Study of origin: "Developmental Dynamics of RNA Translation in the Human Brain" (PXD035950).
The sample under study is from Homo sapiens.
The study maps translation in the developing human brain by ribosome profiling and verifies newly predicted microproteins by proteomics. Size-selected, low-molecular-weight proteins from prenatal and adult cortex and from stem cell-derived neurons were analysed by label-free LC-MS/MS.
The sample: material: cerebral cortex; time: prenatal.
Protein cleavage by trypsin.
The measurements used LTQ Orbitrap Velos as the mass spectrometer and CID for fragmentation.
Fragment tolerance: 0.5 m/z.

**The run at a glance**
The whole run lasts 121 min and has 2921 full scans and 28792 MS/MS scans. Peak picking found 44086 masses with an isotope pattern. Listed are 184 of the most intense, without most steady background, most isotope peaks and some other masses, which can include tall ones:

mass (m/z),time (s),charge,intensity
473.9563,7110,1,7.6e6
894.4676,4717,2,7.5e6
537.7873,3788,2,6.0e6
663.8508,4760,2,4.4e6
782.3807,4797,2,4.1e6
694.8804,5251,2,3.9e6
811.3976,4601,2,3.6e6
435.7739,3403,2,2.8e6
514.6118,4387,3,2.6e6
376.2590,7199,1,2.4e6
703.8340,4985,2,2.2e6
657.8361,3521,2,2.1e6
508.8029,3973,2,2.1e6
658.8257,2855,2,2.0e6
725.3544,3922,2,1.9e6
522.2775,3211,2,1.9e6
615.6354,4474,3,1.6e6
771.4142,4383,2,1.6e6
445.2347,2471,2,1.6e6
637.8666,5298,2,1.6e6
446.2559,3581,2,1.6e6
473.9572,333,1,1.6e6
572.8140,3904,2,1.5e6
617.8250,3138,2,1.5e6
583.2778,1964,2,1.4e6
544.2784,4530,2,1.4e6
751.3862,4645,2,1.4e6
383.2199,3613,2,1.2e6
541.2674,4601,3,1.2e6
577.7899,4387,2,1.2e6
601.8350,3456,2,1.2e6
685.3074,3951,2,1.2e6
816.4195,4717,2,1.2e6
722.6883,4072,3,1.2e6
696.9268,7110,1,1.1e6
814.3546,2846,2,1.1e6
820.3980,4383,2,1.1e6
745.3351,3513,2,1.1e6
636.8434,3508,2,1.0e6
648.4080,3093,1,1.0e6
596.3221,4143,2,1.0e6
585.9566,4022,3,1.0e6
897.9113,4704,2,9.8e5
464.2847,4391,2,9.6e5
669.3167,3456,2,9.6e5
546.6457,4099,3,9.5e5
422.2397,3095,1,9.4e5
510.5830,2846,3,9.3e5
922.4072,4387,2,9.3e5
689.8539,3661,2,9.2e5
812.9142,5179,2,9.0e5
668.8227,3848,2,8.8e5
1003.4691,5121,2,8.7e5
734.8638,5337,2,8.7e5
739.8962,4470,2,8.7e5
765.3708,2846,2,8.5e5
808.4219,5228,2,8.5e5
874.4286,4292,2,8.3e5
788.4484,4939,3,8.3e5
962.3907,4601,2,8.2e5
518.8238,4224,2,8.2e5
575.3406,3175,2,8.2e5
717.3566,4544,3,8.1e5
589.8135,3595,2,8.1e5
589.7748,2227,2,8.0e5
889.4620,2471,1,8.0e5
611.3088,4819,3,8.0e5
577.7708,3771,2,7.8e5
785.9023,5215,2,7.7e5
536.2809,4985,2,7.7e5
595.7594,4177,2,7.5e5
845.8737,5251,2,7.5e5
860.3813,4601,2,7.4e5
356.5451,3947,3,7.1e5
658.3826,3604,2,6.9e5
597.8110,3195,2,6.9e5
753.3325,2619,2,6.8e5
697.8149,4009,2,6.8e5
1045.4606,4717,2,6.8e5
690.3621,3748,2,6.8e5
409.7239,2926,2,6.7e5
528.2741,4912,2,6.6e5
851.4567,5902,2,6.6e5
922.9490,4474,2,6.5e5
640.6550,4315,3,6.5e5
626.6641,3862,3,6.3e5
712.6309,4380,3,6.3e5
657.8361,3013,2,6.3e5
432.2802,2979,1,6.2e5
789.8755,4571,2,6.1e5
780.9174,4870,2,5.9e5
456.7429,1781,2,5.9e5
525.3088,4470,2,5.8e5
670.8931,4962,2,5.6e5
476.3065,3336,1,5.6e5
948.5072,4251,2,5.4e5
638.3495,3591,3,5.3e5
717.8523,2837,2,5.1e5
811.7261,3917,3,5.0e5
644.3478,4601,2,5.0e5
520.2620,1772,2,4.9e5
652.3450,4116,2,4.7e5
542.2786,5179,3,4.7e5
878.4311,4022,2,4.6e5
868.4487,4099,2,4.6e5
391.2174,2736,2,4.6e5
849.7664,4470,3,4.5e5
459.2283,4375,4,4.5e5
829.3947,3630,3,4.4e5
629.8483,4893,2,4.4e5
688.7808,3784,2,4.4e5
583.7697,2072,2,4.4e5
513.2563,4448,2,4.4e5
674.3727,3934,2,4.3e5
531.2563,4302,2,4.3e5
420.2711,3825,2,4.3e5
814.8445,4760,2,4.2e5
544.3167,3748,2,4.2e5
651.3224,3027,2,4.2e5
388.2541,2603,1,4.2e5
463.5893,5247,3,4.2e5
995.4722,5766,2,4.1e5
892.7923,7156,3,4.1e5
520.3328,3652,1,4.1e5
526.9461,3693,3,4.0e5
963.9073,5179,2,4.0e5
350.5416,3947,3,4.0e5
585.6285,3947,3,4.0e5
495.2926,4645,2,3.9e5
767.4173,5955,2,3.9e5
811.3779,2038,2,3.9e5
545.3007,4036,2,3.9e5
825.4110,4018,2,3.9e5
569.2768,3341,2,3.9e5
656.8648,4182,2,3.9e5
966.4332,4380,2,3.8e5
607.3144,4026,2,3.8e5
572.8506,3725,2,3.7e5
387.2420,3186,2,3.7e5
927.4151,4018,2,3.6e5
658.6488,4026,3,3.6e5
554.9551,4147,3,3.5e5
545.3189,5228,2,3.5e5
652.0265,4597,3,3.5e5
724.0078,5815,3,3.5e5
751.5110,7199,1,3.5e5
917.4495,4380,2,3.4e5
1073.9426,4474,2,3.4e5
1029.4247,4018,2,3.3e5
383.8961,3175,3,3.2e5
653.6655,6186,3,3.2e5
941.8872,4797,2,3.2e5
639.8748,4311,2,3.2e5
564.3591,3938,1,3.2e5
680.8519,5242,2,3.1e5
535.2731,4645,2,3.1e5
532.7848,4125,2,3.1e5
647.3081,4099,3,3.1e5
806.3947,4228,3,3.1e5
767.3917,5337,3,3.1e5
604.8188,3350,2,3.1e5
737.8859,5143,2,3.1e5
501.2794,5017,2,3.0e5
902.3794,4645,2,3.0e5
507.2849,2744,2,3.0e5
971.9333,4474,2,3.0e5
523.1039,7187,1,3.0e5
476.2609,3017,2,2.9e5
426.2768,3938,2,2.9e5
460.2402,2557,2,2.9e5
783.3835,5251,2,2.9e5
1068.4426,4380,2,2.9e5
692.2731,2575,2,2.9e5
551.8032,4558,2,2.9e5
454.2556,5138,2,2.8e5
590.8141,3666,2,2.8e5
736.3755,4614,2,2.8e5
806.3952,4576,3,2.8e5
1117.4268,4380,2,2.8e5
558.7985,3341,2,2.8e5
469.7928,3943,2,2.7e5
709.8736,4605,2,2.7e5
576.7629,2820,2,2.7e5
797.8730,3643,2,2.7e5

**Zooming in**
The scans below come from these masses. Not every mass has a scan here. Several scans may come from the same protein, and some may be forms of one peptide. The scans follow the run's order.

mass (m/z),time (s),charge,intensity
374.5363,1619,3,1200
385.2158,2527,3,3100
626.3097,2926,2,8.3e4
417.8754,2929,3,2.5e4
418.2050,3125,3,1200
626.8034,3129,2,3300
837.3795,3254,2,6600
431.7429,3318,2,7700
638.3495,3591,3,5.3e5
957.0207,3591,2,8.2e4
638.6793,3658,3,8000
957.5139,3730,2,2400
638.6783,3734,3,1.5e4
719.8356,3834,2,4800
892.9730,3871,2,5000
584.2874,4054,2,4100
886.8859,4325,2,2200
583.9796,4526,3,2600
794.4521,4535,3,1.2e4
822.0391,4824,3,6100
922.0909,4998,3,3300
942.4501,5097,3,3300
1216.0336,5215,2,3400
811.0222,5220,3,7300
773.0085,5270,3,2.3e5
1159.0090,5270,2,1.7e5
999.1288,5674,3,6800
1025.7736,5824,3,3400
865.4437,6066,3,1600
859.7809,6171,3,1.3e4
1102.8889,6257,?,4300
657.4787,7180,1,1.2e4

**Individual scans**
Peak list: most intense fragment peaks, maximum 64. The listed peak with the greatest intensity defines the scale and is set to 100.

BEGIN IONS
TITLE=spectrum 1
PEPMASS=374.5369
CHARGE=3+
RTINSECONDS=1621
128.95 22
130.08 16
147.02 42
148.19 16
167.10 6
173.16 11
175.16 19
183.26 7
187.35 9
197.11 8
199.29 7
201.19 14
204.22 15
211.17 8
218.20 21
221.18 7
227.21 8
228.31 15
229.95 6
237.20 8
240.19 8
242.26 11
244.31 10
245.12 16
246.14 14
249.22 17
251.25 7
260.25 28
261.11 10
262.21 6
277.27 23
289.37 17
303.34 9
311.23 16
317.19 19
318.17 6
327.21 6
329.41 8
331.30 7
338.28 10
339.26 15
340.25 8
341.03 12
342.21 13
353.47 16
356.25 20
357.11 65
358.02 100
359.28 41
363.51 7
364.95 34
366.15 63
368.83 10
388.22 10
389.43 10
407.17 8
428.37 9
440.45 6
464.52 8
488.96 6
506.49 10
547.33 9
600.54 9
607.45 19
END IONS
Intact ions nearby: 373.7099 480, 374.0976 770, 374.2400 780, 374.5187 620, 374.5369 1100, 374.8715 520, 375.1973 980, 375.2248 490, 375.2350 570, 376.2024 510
Annotation: 147.02 [y1+ +K]; 303.34 [y2+ +R]; 245.12 [y4++ +EG]; 359.28 [y6++ +DI]; 317.19 [b5++]; 342.21 [y3-H2O+]; 388.22 [b3-NH3+]; 249.22 [a2+]; 368.83 [precursor-H2O+++]
Leading candidate: FEKDIEGRK - 0.65; else EAGTPPPIPSR - 0.10
Source protein: Tetratricopeptide repeat protein 14 (TTC14, Q96N46), if the peptide is right

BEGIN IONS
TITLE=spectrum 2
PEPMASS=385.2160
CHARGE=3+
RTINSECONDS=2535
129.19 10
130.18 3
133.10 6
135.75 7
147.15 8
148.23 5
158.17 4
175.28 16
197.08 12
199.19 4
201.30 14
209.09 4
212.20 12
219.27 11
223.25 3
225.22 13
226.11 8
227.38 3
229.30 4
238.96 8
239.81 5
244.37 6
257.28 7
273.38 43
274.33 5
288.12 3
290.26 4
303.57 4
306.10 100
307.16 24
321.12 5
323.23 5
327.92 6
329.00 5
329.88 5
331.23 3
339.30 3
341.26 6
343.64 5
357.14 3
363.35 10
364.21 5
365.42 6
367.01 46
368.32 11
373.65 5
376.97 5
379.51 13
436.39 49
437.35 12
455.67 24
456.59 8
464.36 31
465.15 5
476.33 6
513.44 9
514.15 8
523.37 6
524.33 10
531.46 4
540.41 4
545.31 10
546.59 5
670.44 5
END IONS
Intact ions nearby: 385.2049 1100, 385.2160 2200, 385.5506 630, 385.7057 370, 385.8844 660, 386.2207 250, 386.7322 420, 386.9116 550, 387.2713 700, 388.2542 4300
Annotation: 175.28 [y1+ +R]; 288.12 [y2+ +L]; 201.30 [y3++ +L]; 513.44 [y9++]; 306.10 [b5++]; 464.36 [b4-H2O+]; 357.14 [a3+]; 368.32 [b7-H2O++ or b3-NH3+]; 379.51 [precursor-H2O+++]
Leading candidate: QQQPEAALLR - 0.65; else KSIPHITSDR - 0.15
Source protein: LON peptidase N-terminal domain and RING finger protein 2 (LONRF2, Q1L5Z9), if the peptide is right

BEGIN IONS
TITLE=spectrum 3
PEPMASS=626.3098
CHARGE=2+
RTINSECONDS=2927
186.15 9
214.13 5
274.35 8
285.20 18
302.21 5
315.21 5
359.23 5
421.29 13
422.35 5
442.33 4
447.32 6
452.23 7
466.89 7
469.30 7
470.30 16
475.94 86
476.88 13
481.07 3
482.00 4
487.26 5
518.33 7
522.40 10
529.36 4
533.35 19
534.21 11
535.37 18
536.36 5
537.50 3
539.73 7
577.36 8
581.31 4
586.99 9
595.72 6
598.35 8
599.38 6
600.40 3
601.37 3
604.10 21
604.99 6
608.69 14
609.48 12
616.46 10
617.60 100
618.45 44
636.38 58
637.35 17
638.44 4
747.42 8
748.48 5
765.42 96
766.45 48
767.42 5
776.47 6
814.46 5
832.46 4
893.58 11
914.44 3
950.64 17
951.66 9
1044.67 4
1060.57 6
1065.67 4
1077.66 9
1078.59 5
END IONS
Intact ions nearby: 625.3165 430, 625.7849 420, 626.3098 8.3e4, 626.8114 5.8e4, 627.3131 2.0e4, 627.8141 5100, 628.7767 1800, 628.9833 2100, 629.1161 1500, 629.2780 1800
Annotation: 274.35 [y2+ +VR]; 421.29 [y3+ +F]; 535.37 [y4+ +N]; 636.38 [y5+ +T]; 765.42 [y6+ +E]; 893.58 [y7+ +K]; 447.32 [y7++]; 950.64 [y8+ +G]; 475.94 [y8++]; 1065.67 [y9+ +D]; 533.35 [y9++]; 302.21 [b2+ +WD]; 359.23 [b3+ +G]; 487.26 [b4+ +K]; 616.46 [b5+ +E]; 1077.66 [b9+]; 518.33 [y4-NH3+]; 747.42 [y6-H2O+]; 285.20 [b2-NH3+]; 469.30 [b4-H2O+]; 470.30 [b4-NH3+]; 598.35 [b5-H2O+]; 814.46 [b7-NH3+]; 1060.57 [b9-NH3+]; 617.60 [precursor-H2O++]; 422.35 [y3+ 13C]; 536.36 [y4+ 13C]; 637.35 [y5+ 13C]; 766.45 [y6+ 13C]; 951.66 [y8+ 13C]; 1078.59 [b9+ 13C]
Leading candidate: WDGKETNFVR - 0.99
Source protein: Fatty acid-binding protein, brain (FABP7, O15540)

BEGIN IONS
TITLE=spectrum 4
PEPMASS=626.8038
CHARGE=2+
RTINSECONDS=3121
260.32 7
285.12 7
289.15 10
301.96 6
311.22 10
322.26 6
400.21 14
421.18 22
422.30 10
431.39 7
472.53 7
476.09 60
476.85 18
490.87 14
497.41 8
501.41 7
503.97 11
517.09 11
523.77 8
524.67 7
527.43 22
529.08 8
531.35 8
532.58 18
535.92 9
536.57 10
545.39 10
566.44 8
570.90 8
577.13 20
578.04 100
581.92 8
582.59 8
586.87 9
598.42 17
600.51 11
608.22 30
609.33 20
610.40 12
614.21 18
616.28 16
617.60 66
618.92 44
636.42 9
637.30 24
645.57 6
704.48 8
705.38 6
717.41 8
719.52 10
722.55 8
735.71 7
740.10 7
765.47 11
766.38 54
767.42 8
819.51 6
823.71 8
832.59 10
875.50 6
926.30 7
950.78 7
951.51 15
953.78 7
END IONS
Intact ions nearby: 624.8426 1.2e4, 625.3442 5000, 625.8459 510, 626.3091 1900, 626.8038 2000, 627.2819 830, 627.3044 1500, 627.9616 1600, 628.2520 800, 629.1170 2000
Compared with scan 3, this peptide measures about 0.99 Da heavier. Shared peaks include scan 3's b5+, y3+ and y8++.
Annotation: 421.18 [y3+ +FVR]; 637.30 [y5+ +TN(deam)]; 766.38 [y6+ +E]; 951.51 [y8+ +GK]; 476.09 [y8++]; 616.28 [b5+]; 717.41 [b6+ +T]; 285.12 [b2-NH3+]; 617.60 [precursor-H2O++]; 767.42 [y6+ 13C]
Leading candidate: WDGKETN(deam)FVR - 0.90
Source protein: Fatty acid-binding protein, brain (FABP7, O15540)

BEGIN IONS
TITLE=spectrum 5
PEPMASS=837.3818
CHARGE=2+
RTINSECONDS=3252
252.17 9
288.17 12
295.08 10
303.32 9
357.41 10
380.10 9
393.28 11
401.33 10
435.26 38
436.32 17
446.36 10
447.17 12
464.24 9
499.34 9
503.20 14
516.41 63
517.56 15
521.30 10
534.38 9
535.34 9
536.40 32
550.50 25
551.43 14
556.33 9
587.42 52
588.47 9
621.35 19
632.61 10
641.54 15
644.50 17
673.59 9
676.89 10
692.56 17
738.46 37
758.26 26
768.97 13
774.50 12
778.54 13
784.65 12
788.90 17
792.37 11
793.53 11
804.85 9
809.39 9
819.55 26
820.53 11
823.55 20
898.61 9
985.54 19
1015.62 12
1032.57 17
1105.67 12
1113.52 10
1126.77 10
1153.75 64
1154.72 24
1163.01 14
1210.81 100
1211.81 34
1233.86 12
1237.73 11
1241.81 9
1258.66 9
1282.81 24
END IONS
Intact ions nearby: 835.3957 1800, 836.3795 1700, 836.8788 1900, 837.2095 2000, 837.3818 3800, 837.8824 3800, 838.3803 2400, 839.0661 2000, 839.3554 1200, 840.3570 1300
Annotation: 435.26 [y3+ +PYR]; 550.50 [y4+ +D]; 621.35 [y5+ +A]; 784.65 [y6+ +Y]; 898.61 [y7+ +N]; 985.54 [y8+ +S]; 1153.75 [y10+ +PA]; 1210.81 [y11+ +G]; 641.54 [y12++ +A]; 393.28 [b4+]; 464.24 [b5+ +A]; 521.30 [b6+ +G]; 446.36 [b5-H2O+]; 1154.72 [y10+ 13C]; 1211.81 [y11+ 13C]
Leading candidate: ASYAAGPASNYADPYR - 0.99
Source protein: Catenin delta-2 (CTNND2, Q9UQB3)

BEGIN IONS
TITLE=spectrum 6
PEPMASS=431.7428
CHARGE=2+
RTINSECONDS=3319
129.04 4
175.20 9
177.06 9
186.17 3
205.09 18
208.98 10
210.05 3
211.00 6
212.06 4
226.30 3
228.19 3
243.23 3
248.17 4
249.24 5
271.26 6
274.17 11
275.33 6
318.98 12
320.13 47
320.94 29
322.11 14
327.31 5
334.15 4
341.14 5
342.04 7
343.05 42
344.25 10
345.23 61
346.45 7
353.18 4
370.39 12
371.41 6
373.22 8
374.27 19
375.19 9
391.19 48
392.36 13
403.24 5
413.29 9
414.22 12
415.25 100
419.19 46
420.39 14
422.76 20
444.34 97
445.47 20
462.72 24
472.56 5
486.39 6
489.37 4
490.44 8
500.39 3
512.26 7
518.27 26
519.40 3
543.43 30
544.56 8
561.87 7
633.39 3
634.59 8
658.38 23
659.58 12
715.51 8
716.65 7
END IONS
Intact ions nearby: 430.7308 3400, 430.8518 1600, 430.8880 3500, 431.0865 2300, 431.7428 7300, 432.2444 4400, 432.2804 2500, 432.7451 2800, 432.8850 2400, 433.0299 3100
Annotation: 175.20 [y1+ +R]; 274.17 [y2+ +V]; 345.23 [y3+ +A]; 444.34 [y4+ +V]; 543.43 [y5+ +V]; 658.38 [y6+ +D]; 715.51 [y7+ +G]; 205.09 [b2+ +FG]; 320.13 [b3+ +D]; 419.19 [b4+ +V]; 518.27 [b5+ +V]; 327.31 [y3-H2O+]; 177.06 [a2+]; 422.76 [precursor-H2O++]; 445.47 [y4+ 13C]; 519.40 [b5+ 13C]; 544.56 [y5+ 13C]; 659.58 [y6+ 13C]
Leading candidate: FGDVVAVR - 0.99
Source protein: Fatty acid-binding protein, brain (FABP7, O15540)

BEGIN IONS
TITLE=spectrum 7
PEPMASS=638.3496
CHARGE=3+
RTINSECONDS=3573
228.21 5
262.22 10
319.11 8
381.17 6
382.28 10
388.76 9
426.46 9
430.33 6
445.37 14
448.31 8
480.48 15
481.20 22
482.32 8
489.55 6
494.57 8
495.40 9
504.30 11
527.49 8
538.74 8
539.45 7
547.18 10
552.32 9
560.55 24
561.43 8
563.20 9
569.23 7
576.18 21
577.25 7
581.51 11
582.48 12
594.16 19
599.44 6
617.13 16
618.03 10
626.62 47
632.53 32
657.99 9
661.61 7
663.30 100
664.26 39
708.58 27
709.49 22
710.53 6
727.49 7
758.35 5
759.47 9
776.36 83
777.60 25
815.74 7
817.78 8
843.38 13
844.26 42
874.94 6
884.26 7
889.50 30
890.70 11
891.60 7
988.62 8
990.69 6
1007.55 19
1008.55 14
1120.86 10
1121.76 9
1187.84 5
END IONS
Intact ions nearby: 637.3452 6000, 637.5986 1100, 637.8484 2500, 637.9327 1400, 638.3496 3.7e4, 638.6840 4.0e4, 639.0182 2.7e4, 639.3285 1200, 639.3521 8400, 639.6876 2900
Annotation: 262.22 [y2+ +DK]; 319.11 [y3+ +G]; 448.31 [y4+ +E]; 576.18 [y5+ +Q]; 663.30 [y6+ +S]; 776.36 [y7+ +I]; 388.76 [y7++]; 889.50 [y8+ +I]; 445.37 [y8++]; 988.62 [y9+ +V]; 594.16 [y11++ +PT]; 657.99 [y12++ +K]; 708.58 [y13++ +T]; 843.38 [y16++ +GNV]; 228.21 [b2+ +QV]; 599.44 [b6+]; 727.49 [b7+ +K]; 569.23 [b11++]; 430.33 [y4-H2O+]; 381.17 [b4-H2O+]; 481.20 [b5-NH3+]; 560.55 [b11-H2O++]; 617.13 [b12-H2O++]; 874.94 [b17-H2O++]; 632.53 [precursor-H2O+++]; 482.32 [b5-NH3+ 13C]; 577.25 [y5+ 13C]; 664.26 [y6+ 13C]; 890.70 [y8+ 13C]
Leading candidate: QVGNVTKPTVIISQEGDK - 0.99
Source protein: Fatty acid-binding protein, brain (FABP7, O15540)

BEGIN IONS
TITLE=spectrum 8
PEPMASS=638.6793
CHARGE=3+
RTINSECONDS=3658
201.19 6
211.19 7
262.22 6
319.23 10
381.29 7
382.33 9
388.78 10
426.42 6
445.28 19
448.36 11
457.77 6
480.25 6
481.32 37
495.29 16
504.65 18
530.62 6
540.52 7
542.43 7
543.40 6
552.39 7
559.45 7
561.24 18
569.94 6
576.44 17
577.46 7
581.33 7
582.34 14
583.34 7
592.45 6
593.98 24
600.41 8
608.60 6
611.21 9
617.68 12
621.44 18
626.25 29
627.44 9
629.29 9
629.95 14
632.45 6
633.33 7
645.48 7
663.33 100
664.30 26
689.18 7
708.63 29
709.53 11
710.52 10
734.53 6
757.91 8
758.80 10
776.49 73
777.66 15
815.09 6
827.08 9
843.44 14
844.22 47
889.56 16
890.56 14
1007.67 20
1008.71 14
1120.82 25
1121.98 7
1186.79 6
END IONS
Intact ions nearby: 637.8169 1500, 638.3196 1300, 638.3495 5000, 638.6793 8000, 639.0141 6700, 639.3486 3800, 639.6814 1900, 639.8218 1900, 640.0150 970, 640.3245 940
Annotation: 262.22 [y2+ +DK]; 319.23 [y3+ +G]; 448.36 [y4+ +E]; 576.44 [y5+ +Q]; 663.33 [y6+ +S]; 776.49 [y7+ +I]; 388.78 [y7++]; 889.56 [y8+ +I]; 445.28 [y8++]; 1186.79 [y11+ +PTV]; 593.98 [y11++]; 708.63 [y13++ +TK]; 757.91 [y14++ +V]; 815.09 [y15++ +N]; 843.44 [y16++ +G]; 600.41 [b6+]; 569.94 [b11++]; 827.08 [b16++]; 645.48 [y6-H2O+]; 211.19 [b2-H2O+]; 382.33 [b4-H2O+]; 481.32 [b5-H2O+]; 582.34 [b6-H2O+]; 1007.67 [b10-H2O+]; 504.65 [b10-H2O++]; 1120.82 [b11-H2O+]; 617.68 [b12-H2O++]; 201.19 [a2+]; 577.46 [y5+ 13C]; 664.30 [y6+ 13C]; 777.66 [y7+ 13C]; 1008.71 [b10-H2O+ 13C]; 1121.98 [b11-H2O+ 13C]
Leading candidate: Q(deam)VGNVTKPTVIISQEGDK - 0.50; else QVGN(deam)VTKPTVIISQEGDK - 0.25
Source protein: Fatty acid-binding protein, brain (FABP7, O15540), if the peptide is right

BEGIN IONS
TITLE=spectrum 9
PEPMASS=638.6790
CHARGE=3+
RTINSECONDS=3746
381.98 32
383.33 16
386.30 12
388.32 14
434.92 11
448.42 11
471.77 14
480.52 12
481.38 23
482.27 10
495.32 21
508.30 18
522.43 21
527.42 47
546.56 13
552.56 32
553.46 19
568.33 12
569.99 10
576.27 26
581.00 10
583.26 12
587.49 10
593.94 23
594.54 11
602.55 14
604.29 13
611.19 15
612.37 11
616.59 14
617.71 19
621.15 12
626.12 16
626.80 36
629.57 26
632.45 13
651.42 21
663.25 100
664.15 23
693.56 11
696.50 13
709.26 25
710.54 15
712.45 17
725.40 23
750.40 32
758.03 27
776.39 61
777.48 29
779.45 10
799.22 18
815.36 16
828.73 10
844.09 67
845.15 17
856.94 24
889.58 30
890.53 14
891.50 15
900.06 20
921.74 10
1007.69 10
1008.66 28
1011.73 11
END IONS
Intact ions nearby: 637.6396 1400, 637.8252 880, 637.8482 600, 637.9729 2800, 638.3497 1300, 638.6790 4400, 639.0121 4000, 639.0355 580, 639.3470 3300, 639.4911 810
Compared with scan 7, this peptide measures about 0.99 Da heavier. Recurring here: scan 7's y5+, y6+, y7+, y8+ and y11++.
Annotation: 576.27 [y5+]; 663.25 [y6+ +S]; 776.39 [y7+ +I]; 889.58 [y8+ +I]; 593.94 [y11++ +PTV]; 758.03 [y14++ +VTK]; 815.36 [y15++ +N(deam)]; 844.09 [y16++ +G]; 569.99 [b11++]; 626.80 [b12++ +I]; 664.15 [y6+ 13C]; 777.48 [y7+ 13C]; 890.53 [y8+ 13C]
Leading candidate: QVGN(deam)VTKPTVIISQEGDK - 0.95
Source protein: Fatty acid-binding protein, brain (FABP7, O15540)

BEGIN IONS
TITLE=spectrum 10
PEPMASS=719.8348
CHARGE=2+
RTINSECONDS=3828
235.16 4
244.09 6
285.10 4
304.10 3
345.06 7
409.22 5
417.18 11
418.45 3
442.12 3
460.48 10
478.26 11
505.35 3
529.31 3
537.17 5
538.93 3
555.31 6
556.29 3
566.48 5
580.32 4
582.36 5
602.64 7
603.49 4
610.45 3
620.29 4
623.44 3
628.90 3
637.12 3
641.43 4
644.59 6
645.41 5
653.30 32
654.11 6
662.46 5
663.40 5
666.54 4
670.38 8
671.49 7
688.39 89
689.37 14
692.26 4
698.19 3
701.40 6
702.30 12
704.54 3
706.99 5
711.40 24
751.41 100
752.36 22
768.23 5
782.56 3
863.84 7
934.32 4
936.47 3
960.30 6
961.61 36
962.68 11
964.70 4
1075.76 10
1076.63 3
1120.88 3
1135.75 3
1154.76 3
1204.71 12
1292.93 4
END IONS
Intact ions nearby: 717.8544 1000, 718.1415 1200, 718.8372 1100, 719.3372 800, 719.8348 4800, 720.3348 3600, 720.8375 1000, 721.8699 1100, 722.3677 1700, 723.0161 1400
Annotation: 235.16 [y2+ +TD]; 478.26 [y4+ +NE]; 688.39 [y6+ +PI]; 566.48 [b4+]; 623.44 [b5+ +G]; 751.41 [b6+ +Q]; 961.61 [b8+ +PI]; 1075.76 [b9+ +N]; 1204.71 [b10+ +E]; 653.30 [b11++ +T]; 670.38 [y6-H2O+]; 689.37 [y6+ 13C]; 752.36 [b6+ 13C]; 962.68 [b8+ 13C]; 1076.63 [b9+ 13C]
Leading candidate: FRFDGQPINETD - 0.99
Source protein: Small ubiquitin-related modifier 3 (SUMO3, P55854) (or a close relative)

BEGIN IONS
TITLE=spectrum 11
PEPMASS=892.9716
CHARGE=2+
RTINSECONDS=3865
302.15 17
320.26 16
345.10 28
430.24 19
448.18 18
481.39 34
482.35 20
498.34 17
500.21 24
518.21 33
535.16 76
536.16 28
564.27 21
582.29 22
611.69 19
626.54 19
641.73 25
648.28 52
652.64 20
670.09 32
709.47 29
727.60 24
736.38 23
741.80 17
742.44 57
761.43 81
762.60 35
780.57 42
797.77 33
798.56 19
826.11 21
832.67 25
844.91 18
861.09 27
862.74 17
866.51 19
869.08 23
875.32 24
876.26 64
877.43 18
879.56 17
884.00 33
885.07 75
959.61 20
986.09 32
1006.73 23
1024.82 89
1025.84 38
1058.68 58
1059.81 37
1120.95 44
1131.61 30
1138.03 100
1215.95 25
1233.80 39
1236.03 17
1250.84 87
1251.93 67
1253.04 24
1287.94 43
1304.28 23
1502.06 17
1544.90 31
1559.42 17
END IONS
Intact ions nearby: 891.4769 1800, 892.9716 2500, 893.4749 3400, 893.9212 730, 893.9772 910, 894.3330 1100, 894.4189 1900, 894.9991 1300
Compared with scan 7, the neutral mass is about 128.10 Da lighter. Shared peaks include that scan's b7+. Moved by the same mass: scan 7's y4+ to 320.26 (y3+ here), y5+ to 448.18 (y4+ here), y6+ to 535.16 (y5+ here), y7+ to 648.28 (y6+ here), y8+ to 761.43 (y7+ here).
Annotation: 320.26 [y3+ +EGD]; 448.18 [y4+ +Q]; 535.16 [y5+ +S]; 648.28 [y6+ +I]; 761.43 [y7+ +I]; 1058.68 [y10+ +PTV]; 1287.94 [y12+ +TK]; 498.34 [b5+]; 727.60 [b7+ +TK]; 1024.82 [b10+ +PTV]; 1250.84 [b12+ +II]; 302.15 [y3-H2O+]; 430.24 [y4-H2O+]; 481.39 [b5-NH3+]; 582.29 [b6-NH3+]; 709.47 [b7-H2O+]; 1006.73 [b10-H2O+]; 884.00 [precursor-H2O++]; 536.16 [y5+ 13C]; 762.60 [y7+ 13C]; 1025.84 [b10+ 13C]; 1059.81 [y10+ 13C]; 1251.93 [b12+ 13C]
Leading candidate: QVGNVTKPTVIISQEGD - 0.99
Source protein: Fatty acid-binding protein, brain (FABP7, O15540)

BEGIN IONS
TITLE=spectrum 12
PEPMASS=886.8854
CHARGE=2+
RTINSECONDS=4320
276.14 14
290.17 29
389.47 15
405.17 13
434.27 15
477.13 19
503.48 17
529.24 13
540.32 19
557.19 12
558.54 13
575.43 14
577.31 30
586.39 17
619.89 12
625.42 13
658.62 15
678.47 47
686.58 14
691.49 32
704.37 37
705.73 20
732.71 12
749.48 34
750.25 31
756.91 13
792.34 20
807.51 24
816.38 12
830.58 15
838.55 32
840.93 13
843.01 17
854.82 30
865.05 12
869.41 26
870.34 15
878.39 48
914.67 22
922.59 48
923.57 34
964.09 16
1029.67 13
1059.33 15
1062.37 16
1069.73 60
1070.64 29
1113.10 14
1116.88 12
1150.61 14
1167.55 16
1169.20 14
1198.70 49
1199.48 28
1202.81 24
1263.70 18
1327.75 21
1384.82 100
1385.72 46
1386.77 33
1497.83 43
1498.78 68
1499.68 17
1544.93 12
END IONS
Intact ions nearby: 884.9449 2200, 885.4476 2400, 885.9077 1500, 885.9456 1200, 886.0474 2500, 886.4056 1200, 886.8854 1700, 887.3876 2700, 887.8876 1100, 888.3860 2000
Annotation: 290.17 [y2+ +DR]; 405.17 [y3+ +D]; 577.31 [y5+ +TA]; 678.47 [y6+ +T]; 807.51 [y7+ +E]; 922.59 [y8+ +D]; 1069.73 [y9+ +F]; 1198.70 [y10+ +E]; 1327.75 [y11+ +E]; 1384.82 [y12+ +G]; 1497.83 [y13+ +L]; 749.48 [y13++]; 276.14 [b2+ +FQ]; 389.47 [b3+ +L]; 575.43 [b5+ +GE]; 704.37 [b6+ +E]; 558.54 [b5-NH3+]; 686.58 [b6-H2O+]; 923.57 [y8+ 13C]; 1070.64 [y9+ 13C]; 1385.72 [y12+ 13C]
Leading candidate: FQLGEEFDETTADDR - 0.99
Source protein: Fatty acid-binding protein, brain (FABP7, O15540)

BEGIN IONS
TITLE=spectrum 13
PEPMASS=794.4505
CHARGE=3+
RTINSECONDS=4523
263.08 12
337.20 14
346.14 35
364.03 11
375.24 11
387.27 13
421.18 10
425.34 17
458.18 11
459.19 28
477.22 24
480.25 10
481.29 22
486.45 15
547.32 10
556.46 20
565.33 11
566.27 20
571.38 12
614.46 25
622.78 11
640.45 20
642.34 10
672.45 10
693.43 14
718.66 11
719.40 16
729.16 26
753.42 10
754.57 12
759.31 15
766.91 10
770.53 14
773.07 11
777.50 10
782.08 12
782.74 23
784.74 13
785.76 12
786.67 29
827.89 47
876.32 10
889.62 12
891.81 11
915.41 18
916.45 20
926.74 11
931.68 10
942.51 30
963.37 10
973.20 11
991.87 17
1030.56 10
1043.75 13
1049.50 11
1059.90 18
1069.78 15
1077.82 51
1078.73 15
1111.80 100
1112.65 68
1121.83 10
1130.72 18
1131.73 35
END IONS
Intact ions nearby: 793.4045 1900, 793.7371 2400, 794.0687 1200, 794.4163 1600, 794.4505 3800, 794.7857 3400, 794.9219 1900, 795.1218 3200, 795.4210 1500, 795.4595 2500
Relative to scan 9, this peptide measures about 467.31 Da heavier. Shifted by that mass, divided by the ion's charge: scan 9's y11++ to 827.89 (y15++ here), y15++ to 1049.50 (y19++ here), y16++ to 1077.82 (y20++ here).
Annotation: 387.27 [y3+ +VIR]; 486.45 [y4+ +V]; 614.46 [y5+ +K]; 786.67 [y7+ +GD]; 915.41 [y8+ +E]; 1131.73 [y10+ +SQ(deam)]; 729.16 [y13++ +VII]; 827.89 [y15++ +PT]; 942.51 [y17++ +TK]; 1049.50 [y19++ +NV]; 1077.82 [y20++ +G]; 480.25 [b5-H2O+]; 481.29 [b5-NH3+]
Leading candidate: QVGNVTKPTVIISQ(deam)EGDKVVIR - 0.90
Source protein: Fatty acid-binding protein, brain (FABP7, O15540)

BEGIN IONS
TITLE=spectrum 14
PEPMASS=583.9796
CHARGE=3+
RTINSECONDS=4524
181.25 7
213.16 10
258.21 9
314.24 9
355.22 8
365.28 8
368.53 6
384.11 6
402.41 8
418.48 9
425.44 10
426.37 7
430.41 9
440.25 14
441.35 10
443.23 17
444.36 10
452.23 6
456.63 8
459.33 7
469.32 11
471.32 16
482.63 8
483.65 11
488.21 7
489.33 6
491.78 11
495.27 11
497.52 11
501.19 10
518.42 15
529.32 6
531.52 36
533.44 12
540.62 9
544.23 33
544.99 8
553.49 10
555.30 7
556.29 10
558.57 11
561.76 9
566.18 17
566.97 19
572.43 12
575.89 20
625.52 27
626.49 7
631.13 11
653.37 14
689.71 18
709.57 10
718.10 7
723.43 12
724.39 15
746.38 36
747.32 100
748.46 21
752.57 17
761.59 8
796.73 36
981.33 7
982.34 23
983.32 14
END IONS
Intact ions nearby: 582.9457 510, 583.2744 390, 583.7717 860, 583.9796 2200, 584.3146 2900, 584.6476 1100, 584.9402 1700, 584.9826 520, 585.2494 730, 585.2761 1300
Annotation: 425.44 [y3+ +HLR]; 653.37 [y5+ +ID]; 752.57 [y6+ +V]; 497.52 [y8++ +QI]; 561.76 [y10++ +GA]; 625.52 [y12++ +AG]; 689.71 [y13++ +Q]; 747.32 [y14++ +D]; 796.73 [y15++ +V]; 531.52 [y15+++]; 258.21 [b3+ +SAV]; 501.19 [b5+ +DQ]; 572.43 [b6+ +A]; 443.23 [b10++]; 355.22 [b4-H2O+]; 540.62 [b12-H2O++ or y4+]
Leading candidate: SAVDQAGGAQIVIDHLR - 0.99
Source protein: Rap1 GTPase-GDP dissociation stimulator 1 (RAP1GDS1, P52306)

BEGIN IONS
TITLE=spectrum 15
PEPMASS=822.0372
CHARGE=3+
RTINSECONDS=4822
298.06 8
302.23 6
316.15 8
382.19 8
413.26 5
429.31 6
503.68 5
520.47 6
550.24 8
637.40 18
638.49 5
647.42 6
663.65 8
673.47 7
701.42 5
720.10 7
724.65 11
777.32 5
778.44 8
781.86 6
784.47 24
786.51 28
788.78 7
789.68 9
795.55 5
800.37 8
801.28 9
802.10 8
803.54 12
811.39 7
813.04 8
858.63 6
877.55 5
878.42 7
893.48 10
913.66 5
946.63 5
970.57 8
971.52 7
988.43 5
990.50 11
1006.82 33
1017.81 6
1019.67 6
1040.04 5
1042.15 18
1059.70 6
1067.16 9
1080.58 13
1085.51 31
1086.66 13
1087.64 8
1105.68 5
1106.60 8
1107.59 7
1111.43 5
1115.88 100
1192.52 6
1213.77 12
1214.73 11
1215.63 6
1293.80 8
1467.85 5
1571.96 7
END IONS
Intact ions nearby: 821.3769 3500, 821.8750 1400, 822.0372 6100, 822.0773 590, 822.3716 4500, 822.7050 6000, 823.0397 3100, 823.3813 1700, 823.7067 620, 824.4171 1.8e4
Annotation: 673.47 [y5+]; 990.50 [y8+ +SDD]; 1105.68 [y9+ +D]; 1192.52 [y10+ +S]; 1293.80 [y11+ +T]; 647.42 [y11++]; 786.51 [y13++ +YD]; 1006.82 [y17++]; 1042.15 [y18++ +A]; 1115.88 [y19++ +F]; 382.19 [b3+ +SM(ox)F]; 893.48 [b8+]; 1106.60 [y19-H2O++]; 550.24 [b5-NH3+]
Leading candidate: SM(ox)FANNLVYDTSDSDDYHLLK - 0.99
Source protein: Chorionic somatomammotropin hormone 1 (CSH1, P0DML2) (or a close relative)

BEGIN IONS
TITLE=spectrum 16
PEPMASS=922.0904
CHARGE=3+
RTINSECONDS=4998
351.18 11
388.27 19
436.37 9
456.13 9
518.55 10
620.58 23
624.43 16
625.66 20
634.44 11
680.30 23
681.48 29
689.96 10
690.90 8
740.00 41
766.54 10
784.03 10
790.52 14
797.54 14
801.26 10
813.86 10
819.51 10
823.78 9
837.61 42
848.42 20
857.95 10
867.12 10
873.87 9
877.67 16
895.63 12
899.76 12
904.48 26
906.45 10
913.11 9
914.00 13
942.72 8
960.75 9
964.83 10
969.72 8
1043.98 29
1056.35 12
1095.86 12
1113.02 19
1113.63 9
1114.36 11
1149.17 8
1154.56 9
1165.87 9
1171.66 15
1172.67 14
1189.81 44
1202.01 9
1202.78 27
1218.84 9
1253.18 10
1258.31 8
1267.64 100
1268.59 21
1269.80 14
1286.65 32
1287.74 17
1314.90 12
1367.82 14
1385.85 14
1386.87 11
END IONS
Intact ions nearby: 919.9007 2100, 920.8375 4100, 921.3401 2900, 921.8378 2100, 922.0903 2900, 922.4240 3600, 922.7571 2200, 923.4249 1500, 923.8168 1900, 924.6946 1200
Annotation: 388.27 [y4+]; 680.30 [y6+ +YE]; 1171.66 [y10+]; 1286.65 [y11+ +D]; 1385.85 [y12+ +V]; 873.87 [y15++ +M(ox)TL]; 740.00 [b13++]; 797.54 [b14++ +D]; 969.72 [b17++ +ETN]; 1154.56 [y10-NH3+]; 960.75 [b17-H2O++]; 1258.31 [b22-H2O++]; 1172.67 [y10+ 13C]; 1287.74 [y11+ 13C]; 1386.87 [y12+ 13C]
Leading candidate: HAHLTDTEIM(ox)TLVDETNM(ox)YEGVGR - 0.90
Source protein: Prefoldin subunit 1 (PFDN1, O60925)

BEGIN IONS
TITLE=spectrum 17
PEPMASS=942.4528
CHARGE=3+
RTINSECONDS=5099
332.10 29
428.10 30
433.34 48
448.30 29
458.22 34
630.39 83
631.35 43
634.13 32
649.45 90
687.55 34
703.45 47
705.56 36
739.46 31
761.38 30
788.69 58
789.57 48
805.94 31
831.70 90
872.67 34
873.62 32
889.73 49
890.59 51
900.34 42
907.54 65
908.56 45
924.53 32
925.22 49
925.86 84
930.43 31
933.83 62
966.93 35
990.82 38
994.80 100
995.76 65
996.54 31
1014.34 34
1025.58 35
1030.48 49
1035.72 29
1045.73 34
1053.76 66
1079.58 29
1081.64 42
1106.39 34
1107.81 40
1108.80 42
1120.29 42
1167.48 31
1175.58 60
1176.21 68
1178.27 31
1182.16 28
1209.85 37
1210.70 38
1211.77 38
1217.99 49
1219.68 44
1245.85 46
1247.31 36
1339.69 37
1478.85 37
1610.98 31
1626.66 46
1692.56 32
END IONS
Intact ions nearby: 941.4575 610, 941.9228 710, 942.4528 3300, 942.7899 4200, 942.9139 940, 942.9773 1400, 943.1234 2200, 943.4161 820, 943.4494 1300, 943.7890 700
Annotation: 788.69 [y8+]; 889.73 [y9+ +T]; 990.82 [y10+ +T]; 1175.58 [y24++]; 1045.73 [b11+]; 1247.31 [b26++]; 448.30 [a5+]; 630.39 [b7+ or y6+]
Leading candidate: TSSLSPGLNTSN(deam)GDGSETETTSAILASVK - 0.60; else TSSLSPGLN(deam)TSNGDGSETETTSAILASVK - 0.25
Source protein: Catenin delta-2 (CTNND2, Q9UQB3), if the peptide is right

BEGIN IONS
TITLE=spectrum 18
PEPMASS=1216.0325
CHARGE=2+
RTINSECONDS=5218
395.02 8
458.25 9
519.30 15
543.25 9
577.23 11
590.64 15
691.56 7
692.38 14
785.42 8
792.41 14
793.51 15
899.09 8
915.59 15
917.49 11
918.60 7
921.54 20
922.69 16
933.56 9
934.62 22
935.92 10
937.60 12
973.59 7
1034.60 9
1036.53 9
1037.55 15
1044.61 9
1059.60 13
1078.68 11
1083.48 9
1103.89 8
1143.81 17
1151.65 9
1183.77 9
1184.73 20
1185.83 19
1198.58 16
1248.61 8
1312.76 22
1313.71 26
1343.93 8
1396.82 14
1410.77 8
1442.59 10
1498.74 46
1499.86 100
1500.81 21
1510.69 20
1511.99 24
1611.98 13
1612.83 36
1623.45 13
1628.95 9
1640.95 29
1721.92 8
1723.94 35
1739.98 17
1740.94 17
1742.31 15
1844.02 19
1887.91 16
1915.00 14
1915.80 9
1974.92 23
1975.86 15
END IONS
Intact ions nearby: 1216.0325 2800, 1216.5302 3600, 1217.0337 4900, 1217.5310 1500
Annotation: 519.30 [y4+]; 691.56 [y6+ +TA]; 792.41 [y7+ +T]; 921.54 [y8+ +E]; 1036.53 [y9+ +D]; 1183.77 [y10+ +F]; 1312.76 [y11+ +E]; 1498.74 [y13+ +GE]; 1611.98 [y14+ +L]; 1739.98 [y15+ +Q]; 458.25 [b4+]; 692.38 [b6+ +SF]; 933.56 [b8+ +QL]; 1248.61 [b11+ +GEE]; 1510.69 [b13+ +FD]; 1721.92 [y15-H2O+]; 915.59 [b8-H2O+]; 973.59 [b9-NH3+]; 1723.94 [b15-NH3+]
Leading candidate: NTEISFQLGEEFDETTADDRN - 0.99
Source protein: Fatty acid-binding protein, brain (FABP7, O15540)

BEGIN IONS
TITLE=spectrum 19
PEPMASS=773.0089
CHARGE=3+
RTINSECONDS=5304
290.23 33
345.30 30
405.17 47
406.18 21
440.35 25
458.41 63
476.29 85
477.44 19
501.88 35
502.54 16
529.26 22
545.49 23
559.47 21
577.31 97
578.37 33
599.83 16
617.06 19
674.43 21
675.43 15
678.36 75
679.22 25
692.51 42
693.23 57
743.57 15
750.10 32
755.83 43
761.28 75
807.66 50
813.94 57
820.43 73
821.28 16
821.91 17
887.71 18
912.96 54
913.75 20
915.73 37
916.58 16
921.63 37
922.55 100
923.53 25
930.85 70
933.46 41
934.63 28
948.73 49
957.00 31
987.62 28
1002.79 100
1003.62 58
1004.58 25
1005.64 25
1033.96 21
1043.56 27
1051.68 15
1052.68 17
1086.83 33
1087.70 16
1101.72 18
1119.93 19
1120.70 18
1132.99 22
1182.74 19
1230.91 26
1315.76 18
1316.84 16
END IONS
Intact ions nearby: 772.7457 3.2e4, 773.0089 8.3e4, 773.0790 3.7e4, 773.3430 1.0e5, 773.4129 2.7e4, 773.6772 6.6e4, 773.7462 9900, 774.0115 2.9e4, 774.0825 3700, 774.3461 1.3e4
Compared with scan 18, this peptide measures about 114.05 Da lighter. Shared peaks include that scan's b4+, b6+ and b8+. Moved by the same mass: scan 18's y4+ to 405.17 (y3+ here), y6+ to 577.31 (y5+ here), y7+ to 678.36 (y6+ here), y8+ to 807.66 (y7+ here), y9+ to 922.55 (y8+ here).
Annotation: 290.23 [y2+ +DR]; 405.17 [y3+ +D]; 476.29 [y4+ +A]; 577.31 [y5+ +T]; 678.36 [y6+ +T]; 807.66 [y7+ +E]; 922.55 [y8+ +D]; 599.83 [y10++ +EF]; 693.23 [y12++ +GE]; 930.85 [y16++]; 1051.68 [y18++ +EI]; 345.30 [b3+ +NTE]; 458.41 [b4+ +I]; 545.49 [b5+ +S]; 692.51 [b6+ +F]; 933.46 [b8+ +QL]; 755.83 [b13++]; 921.63 [b16++ +ETT]; 957.00 [b17++ +A]; 440.35 [b4-H2O+]; 674.43 [b6-H2O+]; 1005.64 [b18-H2O++]; 820.43 [b7+ or b14++]; 477.44 [y4+ 13C]; 578.37 [y5+ 13C]; 679.22 [y6+ 13C]; 923.53 [y8+ 13C]; 934.63 [b8+ 13C]
Leading candidate: NTEISFQLGEEFDETTADDR - 0.99
Source protein: Fatty acid-binding protein, brain (FABP7, O15540)

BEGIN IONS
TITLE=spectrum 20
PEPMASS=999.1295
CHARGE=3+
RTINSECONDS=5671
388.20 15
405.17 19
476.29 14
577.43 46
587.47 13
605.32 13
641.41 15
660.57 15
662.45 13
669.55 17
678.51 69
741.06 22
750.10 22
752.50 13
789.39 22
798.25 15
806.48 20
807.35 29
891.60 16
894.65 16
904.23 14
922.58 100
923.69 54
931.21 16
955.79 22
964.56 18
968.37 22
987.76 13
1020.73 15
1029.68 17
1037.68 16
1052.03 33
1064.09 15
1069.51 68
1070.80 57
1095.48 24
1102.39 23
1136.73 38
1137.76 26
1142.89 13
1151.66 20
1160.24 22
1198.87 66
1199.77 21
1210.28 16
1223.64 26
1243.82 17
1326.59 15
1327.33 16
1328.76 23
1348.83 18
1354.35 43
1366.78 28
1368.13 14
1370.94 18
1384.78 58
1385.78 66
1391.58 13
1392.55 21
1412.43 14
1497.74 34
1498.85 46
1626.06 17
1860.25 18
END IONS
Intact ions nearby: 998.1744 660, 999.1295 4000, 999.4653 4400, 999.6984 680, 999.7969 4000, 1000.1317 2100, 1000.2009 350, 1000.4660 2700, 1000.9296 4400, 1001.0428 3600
Compared with scan 19, this peptide measures about 678.36 Da heavier. Shared peaks include scan 19's y3+, y4+, y5+, y7+ and y8+. Shifted by that mass, divided by the ion's charge: scan 19's b4+ to 1136.73 (b10+ here), b6+ to 1370.94 (b12+ here), b13++ to 1095.48 (b19++ here).
Annotation: 405.17 [y3+ +DDR]; 476.29 [y4+ +A]; 577.43 [y5+ +T]; 807.35 [y7+ +ET]; 922.58 [y8+ +D]; 1069.51 [y9+ +F]; 1198.87 [y10+ +E]; 1384.78 [y12+ +GE]; 1497.74 [y13+ +L]; 1626.06 [y14+ +Q]; 1102.39 [y19++]; 1391.58 [y24++]; 894.65 [b8+]; 1136.73 [b10+ +EI]; 1370.94 [b12+ +SF]; 1498.85 [b13+ +Q]; 750.10 [b13++]; 806.48 [b14++ +L]; 1037.68 [b18++]; 1095.48 [b19++ +D]; 1210.28 [b21++ +ET]; 789.39 [y7-H2O+]; 678.51 [y6+ or b6+]; 1223.64 [b11+ or y21++]; 923.69 [y8+ 13C]; 1137.76 [b10+ 13C]; 1199.77 [y10+ 13C]
Leading candidate: TLSTFKN(deam)TEISFQLGEEFDETTADDR - 0.55; else TLSTFKNTEISFQ(deam)LGEEFDETTADDR - 0.20
Source protein: Fatty acid-binding protein, brain (FABP7, O15540), if the peptide is right

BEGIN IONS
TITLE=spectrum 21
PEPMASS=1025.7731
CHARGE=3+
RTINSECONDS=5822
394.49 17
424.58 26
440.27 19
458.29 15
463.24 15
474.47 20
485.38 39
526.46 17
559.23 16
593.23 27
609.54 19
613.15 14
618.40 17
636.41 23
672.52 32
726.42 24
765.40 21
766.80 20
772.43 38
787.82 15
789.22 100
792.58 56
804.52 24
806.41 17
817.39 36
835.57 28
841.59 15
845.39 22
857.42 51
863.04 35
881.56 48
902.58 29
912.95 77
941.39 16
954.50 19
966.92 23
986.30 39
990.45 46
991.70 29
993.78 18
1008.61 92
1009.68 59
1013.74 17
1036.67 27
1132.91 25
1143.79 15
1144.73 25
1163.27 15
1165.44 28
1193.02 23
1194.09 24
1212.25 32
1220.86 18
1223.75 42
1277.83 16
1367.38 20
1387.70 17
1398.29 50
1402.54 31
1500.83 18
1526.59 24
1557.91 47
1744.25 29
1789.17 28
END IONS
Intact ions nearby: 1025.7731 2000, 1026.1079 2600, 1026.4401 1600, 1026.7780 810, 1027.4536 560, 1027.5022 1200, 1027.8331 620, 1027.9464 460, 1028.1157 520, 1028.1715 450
Annotation: no ion series assigned
Leading candidate: no reliable match

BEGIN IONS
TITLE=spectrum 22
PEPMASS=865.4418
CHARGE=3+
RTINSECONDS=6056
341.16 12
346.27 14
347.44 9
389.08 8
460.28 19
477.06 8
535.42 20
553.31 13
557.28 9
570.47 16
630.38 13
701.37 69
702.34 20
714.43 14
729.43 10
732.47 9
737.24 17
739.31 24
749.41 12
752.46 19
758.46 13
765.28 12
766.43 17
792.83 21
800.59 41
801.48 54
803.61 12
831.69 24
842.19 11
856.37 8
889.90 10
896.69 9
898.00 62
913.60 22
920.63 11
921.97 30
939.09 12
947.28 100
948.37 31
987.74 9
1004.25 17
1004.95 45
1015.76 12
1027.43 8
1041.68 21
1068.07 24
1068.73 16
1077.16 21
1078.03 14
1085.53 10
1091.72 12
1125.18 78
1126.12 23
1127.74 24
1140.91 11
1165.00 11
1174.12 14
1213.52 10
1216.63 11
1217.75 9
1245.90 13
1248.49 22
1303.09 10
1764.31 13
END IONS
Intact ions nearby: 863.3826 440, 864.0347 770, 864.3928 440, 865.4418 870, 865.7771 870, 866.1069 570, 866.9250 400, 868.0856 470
Annotation: 346.27 [y3+ +PTE]; 460.28 [y4+ +N]; 701.37 [y6+ +IQ]; 800.59 [y7+ +V]; 913.60 [y8+ +I]; 896.69 [y15++]; 732.47 [b6+]; 803.61 [b7+ +A]; 898.00 [b15++]; 947.28 [b16++ +V]; 1004.25 [b17++ +I]; 1068.07 [b18++ +Q]; 1125.18 [b19++ +N]; 714.43 [b6-H2O+]; 702.34 [y6+ 13C]
Leading candidate: KN(deam)EIM(ox)VAPDKDYFLIVIQNPTE - 0.80
Source protein: Dynein light chain roadblock-type 1 (DYNLRB1, Q9NP97), if the peptide is right

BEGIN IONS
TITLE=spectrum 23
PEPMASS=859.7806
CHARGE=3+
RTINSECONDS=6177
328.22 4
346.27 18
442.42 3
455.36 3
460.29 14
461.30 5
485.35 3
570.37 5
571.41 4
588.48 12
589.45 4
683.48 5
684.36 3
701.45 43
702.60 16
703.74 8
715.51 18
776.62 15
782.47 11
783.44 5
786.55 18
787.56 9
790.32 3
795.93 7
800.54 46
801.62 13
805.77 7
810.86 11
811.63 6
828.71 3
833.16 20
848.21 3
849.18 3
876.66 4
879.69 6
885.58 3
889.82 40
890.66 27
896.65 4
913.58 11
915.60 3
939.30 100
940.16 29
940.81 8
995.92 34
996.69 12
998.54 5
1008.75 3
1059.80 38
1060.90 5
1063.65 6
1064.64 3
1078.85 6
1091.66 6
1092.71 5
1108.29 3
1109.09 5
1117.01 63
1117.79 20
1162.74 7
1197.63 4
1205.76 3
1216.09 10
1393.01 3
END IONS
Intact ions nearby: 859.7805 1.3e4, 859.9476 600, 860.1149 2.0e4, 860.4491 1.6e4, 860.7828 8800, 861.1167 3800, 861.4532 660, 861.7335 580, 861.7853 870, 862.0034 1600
Annotation: 346.27 [y3+ +PTE]; 460.29 [y4+ +N]; 701.45 [y6+ +IQ]; 800.54 [y7+ +V]; 913.58 [y8+ +I]; 848.21 [y14++]; 485.35 [b4+]; 715.51 [b6+ +MV]; 786.55 [b7+ +A]; 998.54 [b9+ +PD]; 776.62 [b13++]; 833.16 [b14++ +L]; 889.82 [b15++ +I]; 939.30 [b16++ +V]; 995.92 [b17++ +I]; 1059.80 [b18++ +Q]; 1117.01 [b19++ +N]; 810.86 [b21+++ +PT]; 328.22 [y3-H2O+]; 570.37 [y5-H2O+]; 683.48 [y6-H2O+]; 782.47 [y7-H2O+]; 1008.75 [y9-H2O+]; 588.48 [y5+ or a5+]; 1216.09 [b21++ or y21-H2O++]; 461.30 [y4+ 13C]; 702.60 [y6+ 13C]; 783.44 [y7-H2O+ 13C]; 787.56 [b7+ 13C]; 801.62 [y7+ 13C]
Leading candidate: KNEIMVAPDKDYFLIVIQNPTE - 0.99
Source protein: Dynein light chain roadblock-type 1 (DYNLRB1, Q9NP97)

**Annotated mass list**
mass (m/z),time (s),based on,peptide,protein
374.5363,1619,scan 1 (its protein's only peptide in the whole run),FEKDIEGRK (uncertain),"TTC14, if the peptide is right (rests on one peptide)"
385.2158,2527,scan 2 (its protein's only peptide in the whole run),QQQPEAALLR (uncertain),"LONRF2, if the peptide is right (rests on one peptide)"
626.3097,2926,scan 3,WDGKETNFVR,FABP7
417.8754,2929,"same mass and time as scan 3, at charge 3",WDGKETNFVR,FABP7
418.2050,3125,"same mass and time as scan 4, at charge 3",WDGKETN(deam)FVR,FABP7
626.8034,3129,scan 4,WDGKETN(deam)FVR,FABP7
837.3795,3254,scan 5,ASYAAGPASNYADPYR,CTNND2
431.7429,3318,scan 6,FGDVVAVR,FABP7
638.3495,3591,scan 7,QVGNVTKPTVIISQEGDK,FABP7
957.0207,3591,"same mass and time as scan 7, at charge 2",QVGNVTKPTVIISQEGDK,FABP7
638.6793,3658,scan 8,Q(deam)VGNVTKPTVIISQEGDK (only a guess),"FABP7, if the peptide is right"
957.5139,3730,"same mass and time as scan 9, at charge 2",QVGN(deam)VTKPTVIISQEGDK,FABP7
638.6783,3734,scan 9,QVGN(deam)VTKPTVIISQEGDK,FABP7
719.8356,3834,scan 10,FRFDGQPINETD,SUMO3 (or a close relative)
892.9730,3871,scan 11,QVGNVTKPTVIISQEGD,FABP7
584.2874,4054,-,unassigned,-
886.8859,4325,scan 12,FQLGEEFDETTADDR,FABP7
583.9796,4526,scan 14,SAVDQAGGAQIVIDHLR,RAP1GDS1
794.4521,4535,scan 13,QVGNVTKPTVIISQ(deam)EGDKVVIR,FABP7
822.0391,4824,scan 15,SM(ox)FANNLVYDTSDSDDYHLLK,CSH1 (or a close relative)
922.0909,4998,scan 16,HAHLTDTEIM(ox)TLVDETNM(ox)YEGVGR,PFDN1
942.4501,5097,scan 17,TSSLSPGLNTSN(deam)GDGSETETTSAILASVK (uncertain),"CTNND2, if the peptide is right"
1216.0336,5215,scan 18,NTEISFQLGEEFDETTADDRN,FABP7
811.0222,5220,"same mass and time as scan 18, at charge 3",NTEISFQLGEEFDETTADDRN,FABP7
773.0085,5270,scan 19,NTEISFQLGEEFDETTADDR,FABP7
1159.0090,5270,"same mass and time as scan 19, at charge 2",NTEISFQLGEEFDETTADDR,FABP7
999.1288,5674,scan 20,TLSTFKN(deam)TEISFQLGEEFDETTADDR (uncertain),"FABP7, if the peptide is right"
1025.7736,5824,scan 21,unassigned,-
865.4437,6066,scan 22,KN(deam)EIM(ox)VAPDKDYFLIVIQNPTE (uncertain),"DYNLRB1, if the peptide is right"
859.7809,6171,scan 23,KNEIMVAPDKDYFLIVIQNPTE,DYNLRB1
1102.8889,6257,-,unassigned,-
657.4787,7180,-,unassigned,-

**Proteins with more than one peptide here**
- Scans 3, 4, 6, 7, 9, 11, 12, 13, 18 and 19: 8 peptides of Fatty acid-binding protein, brain (FABP7, O15540). These scans cover residues 32-53, 60-80, 98-107 and 120-127 of its 132 residues. Scans 8 and 20 may belong here too.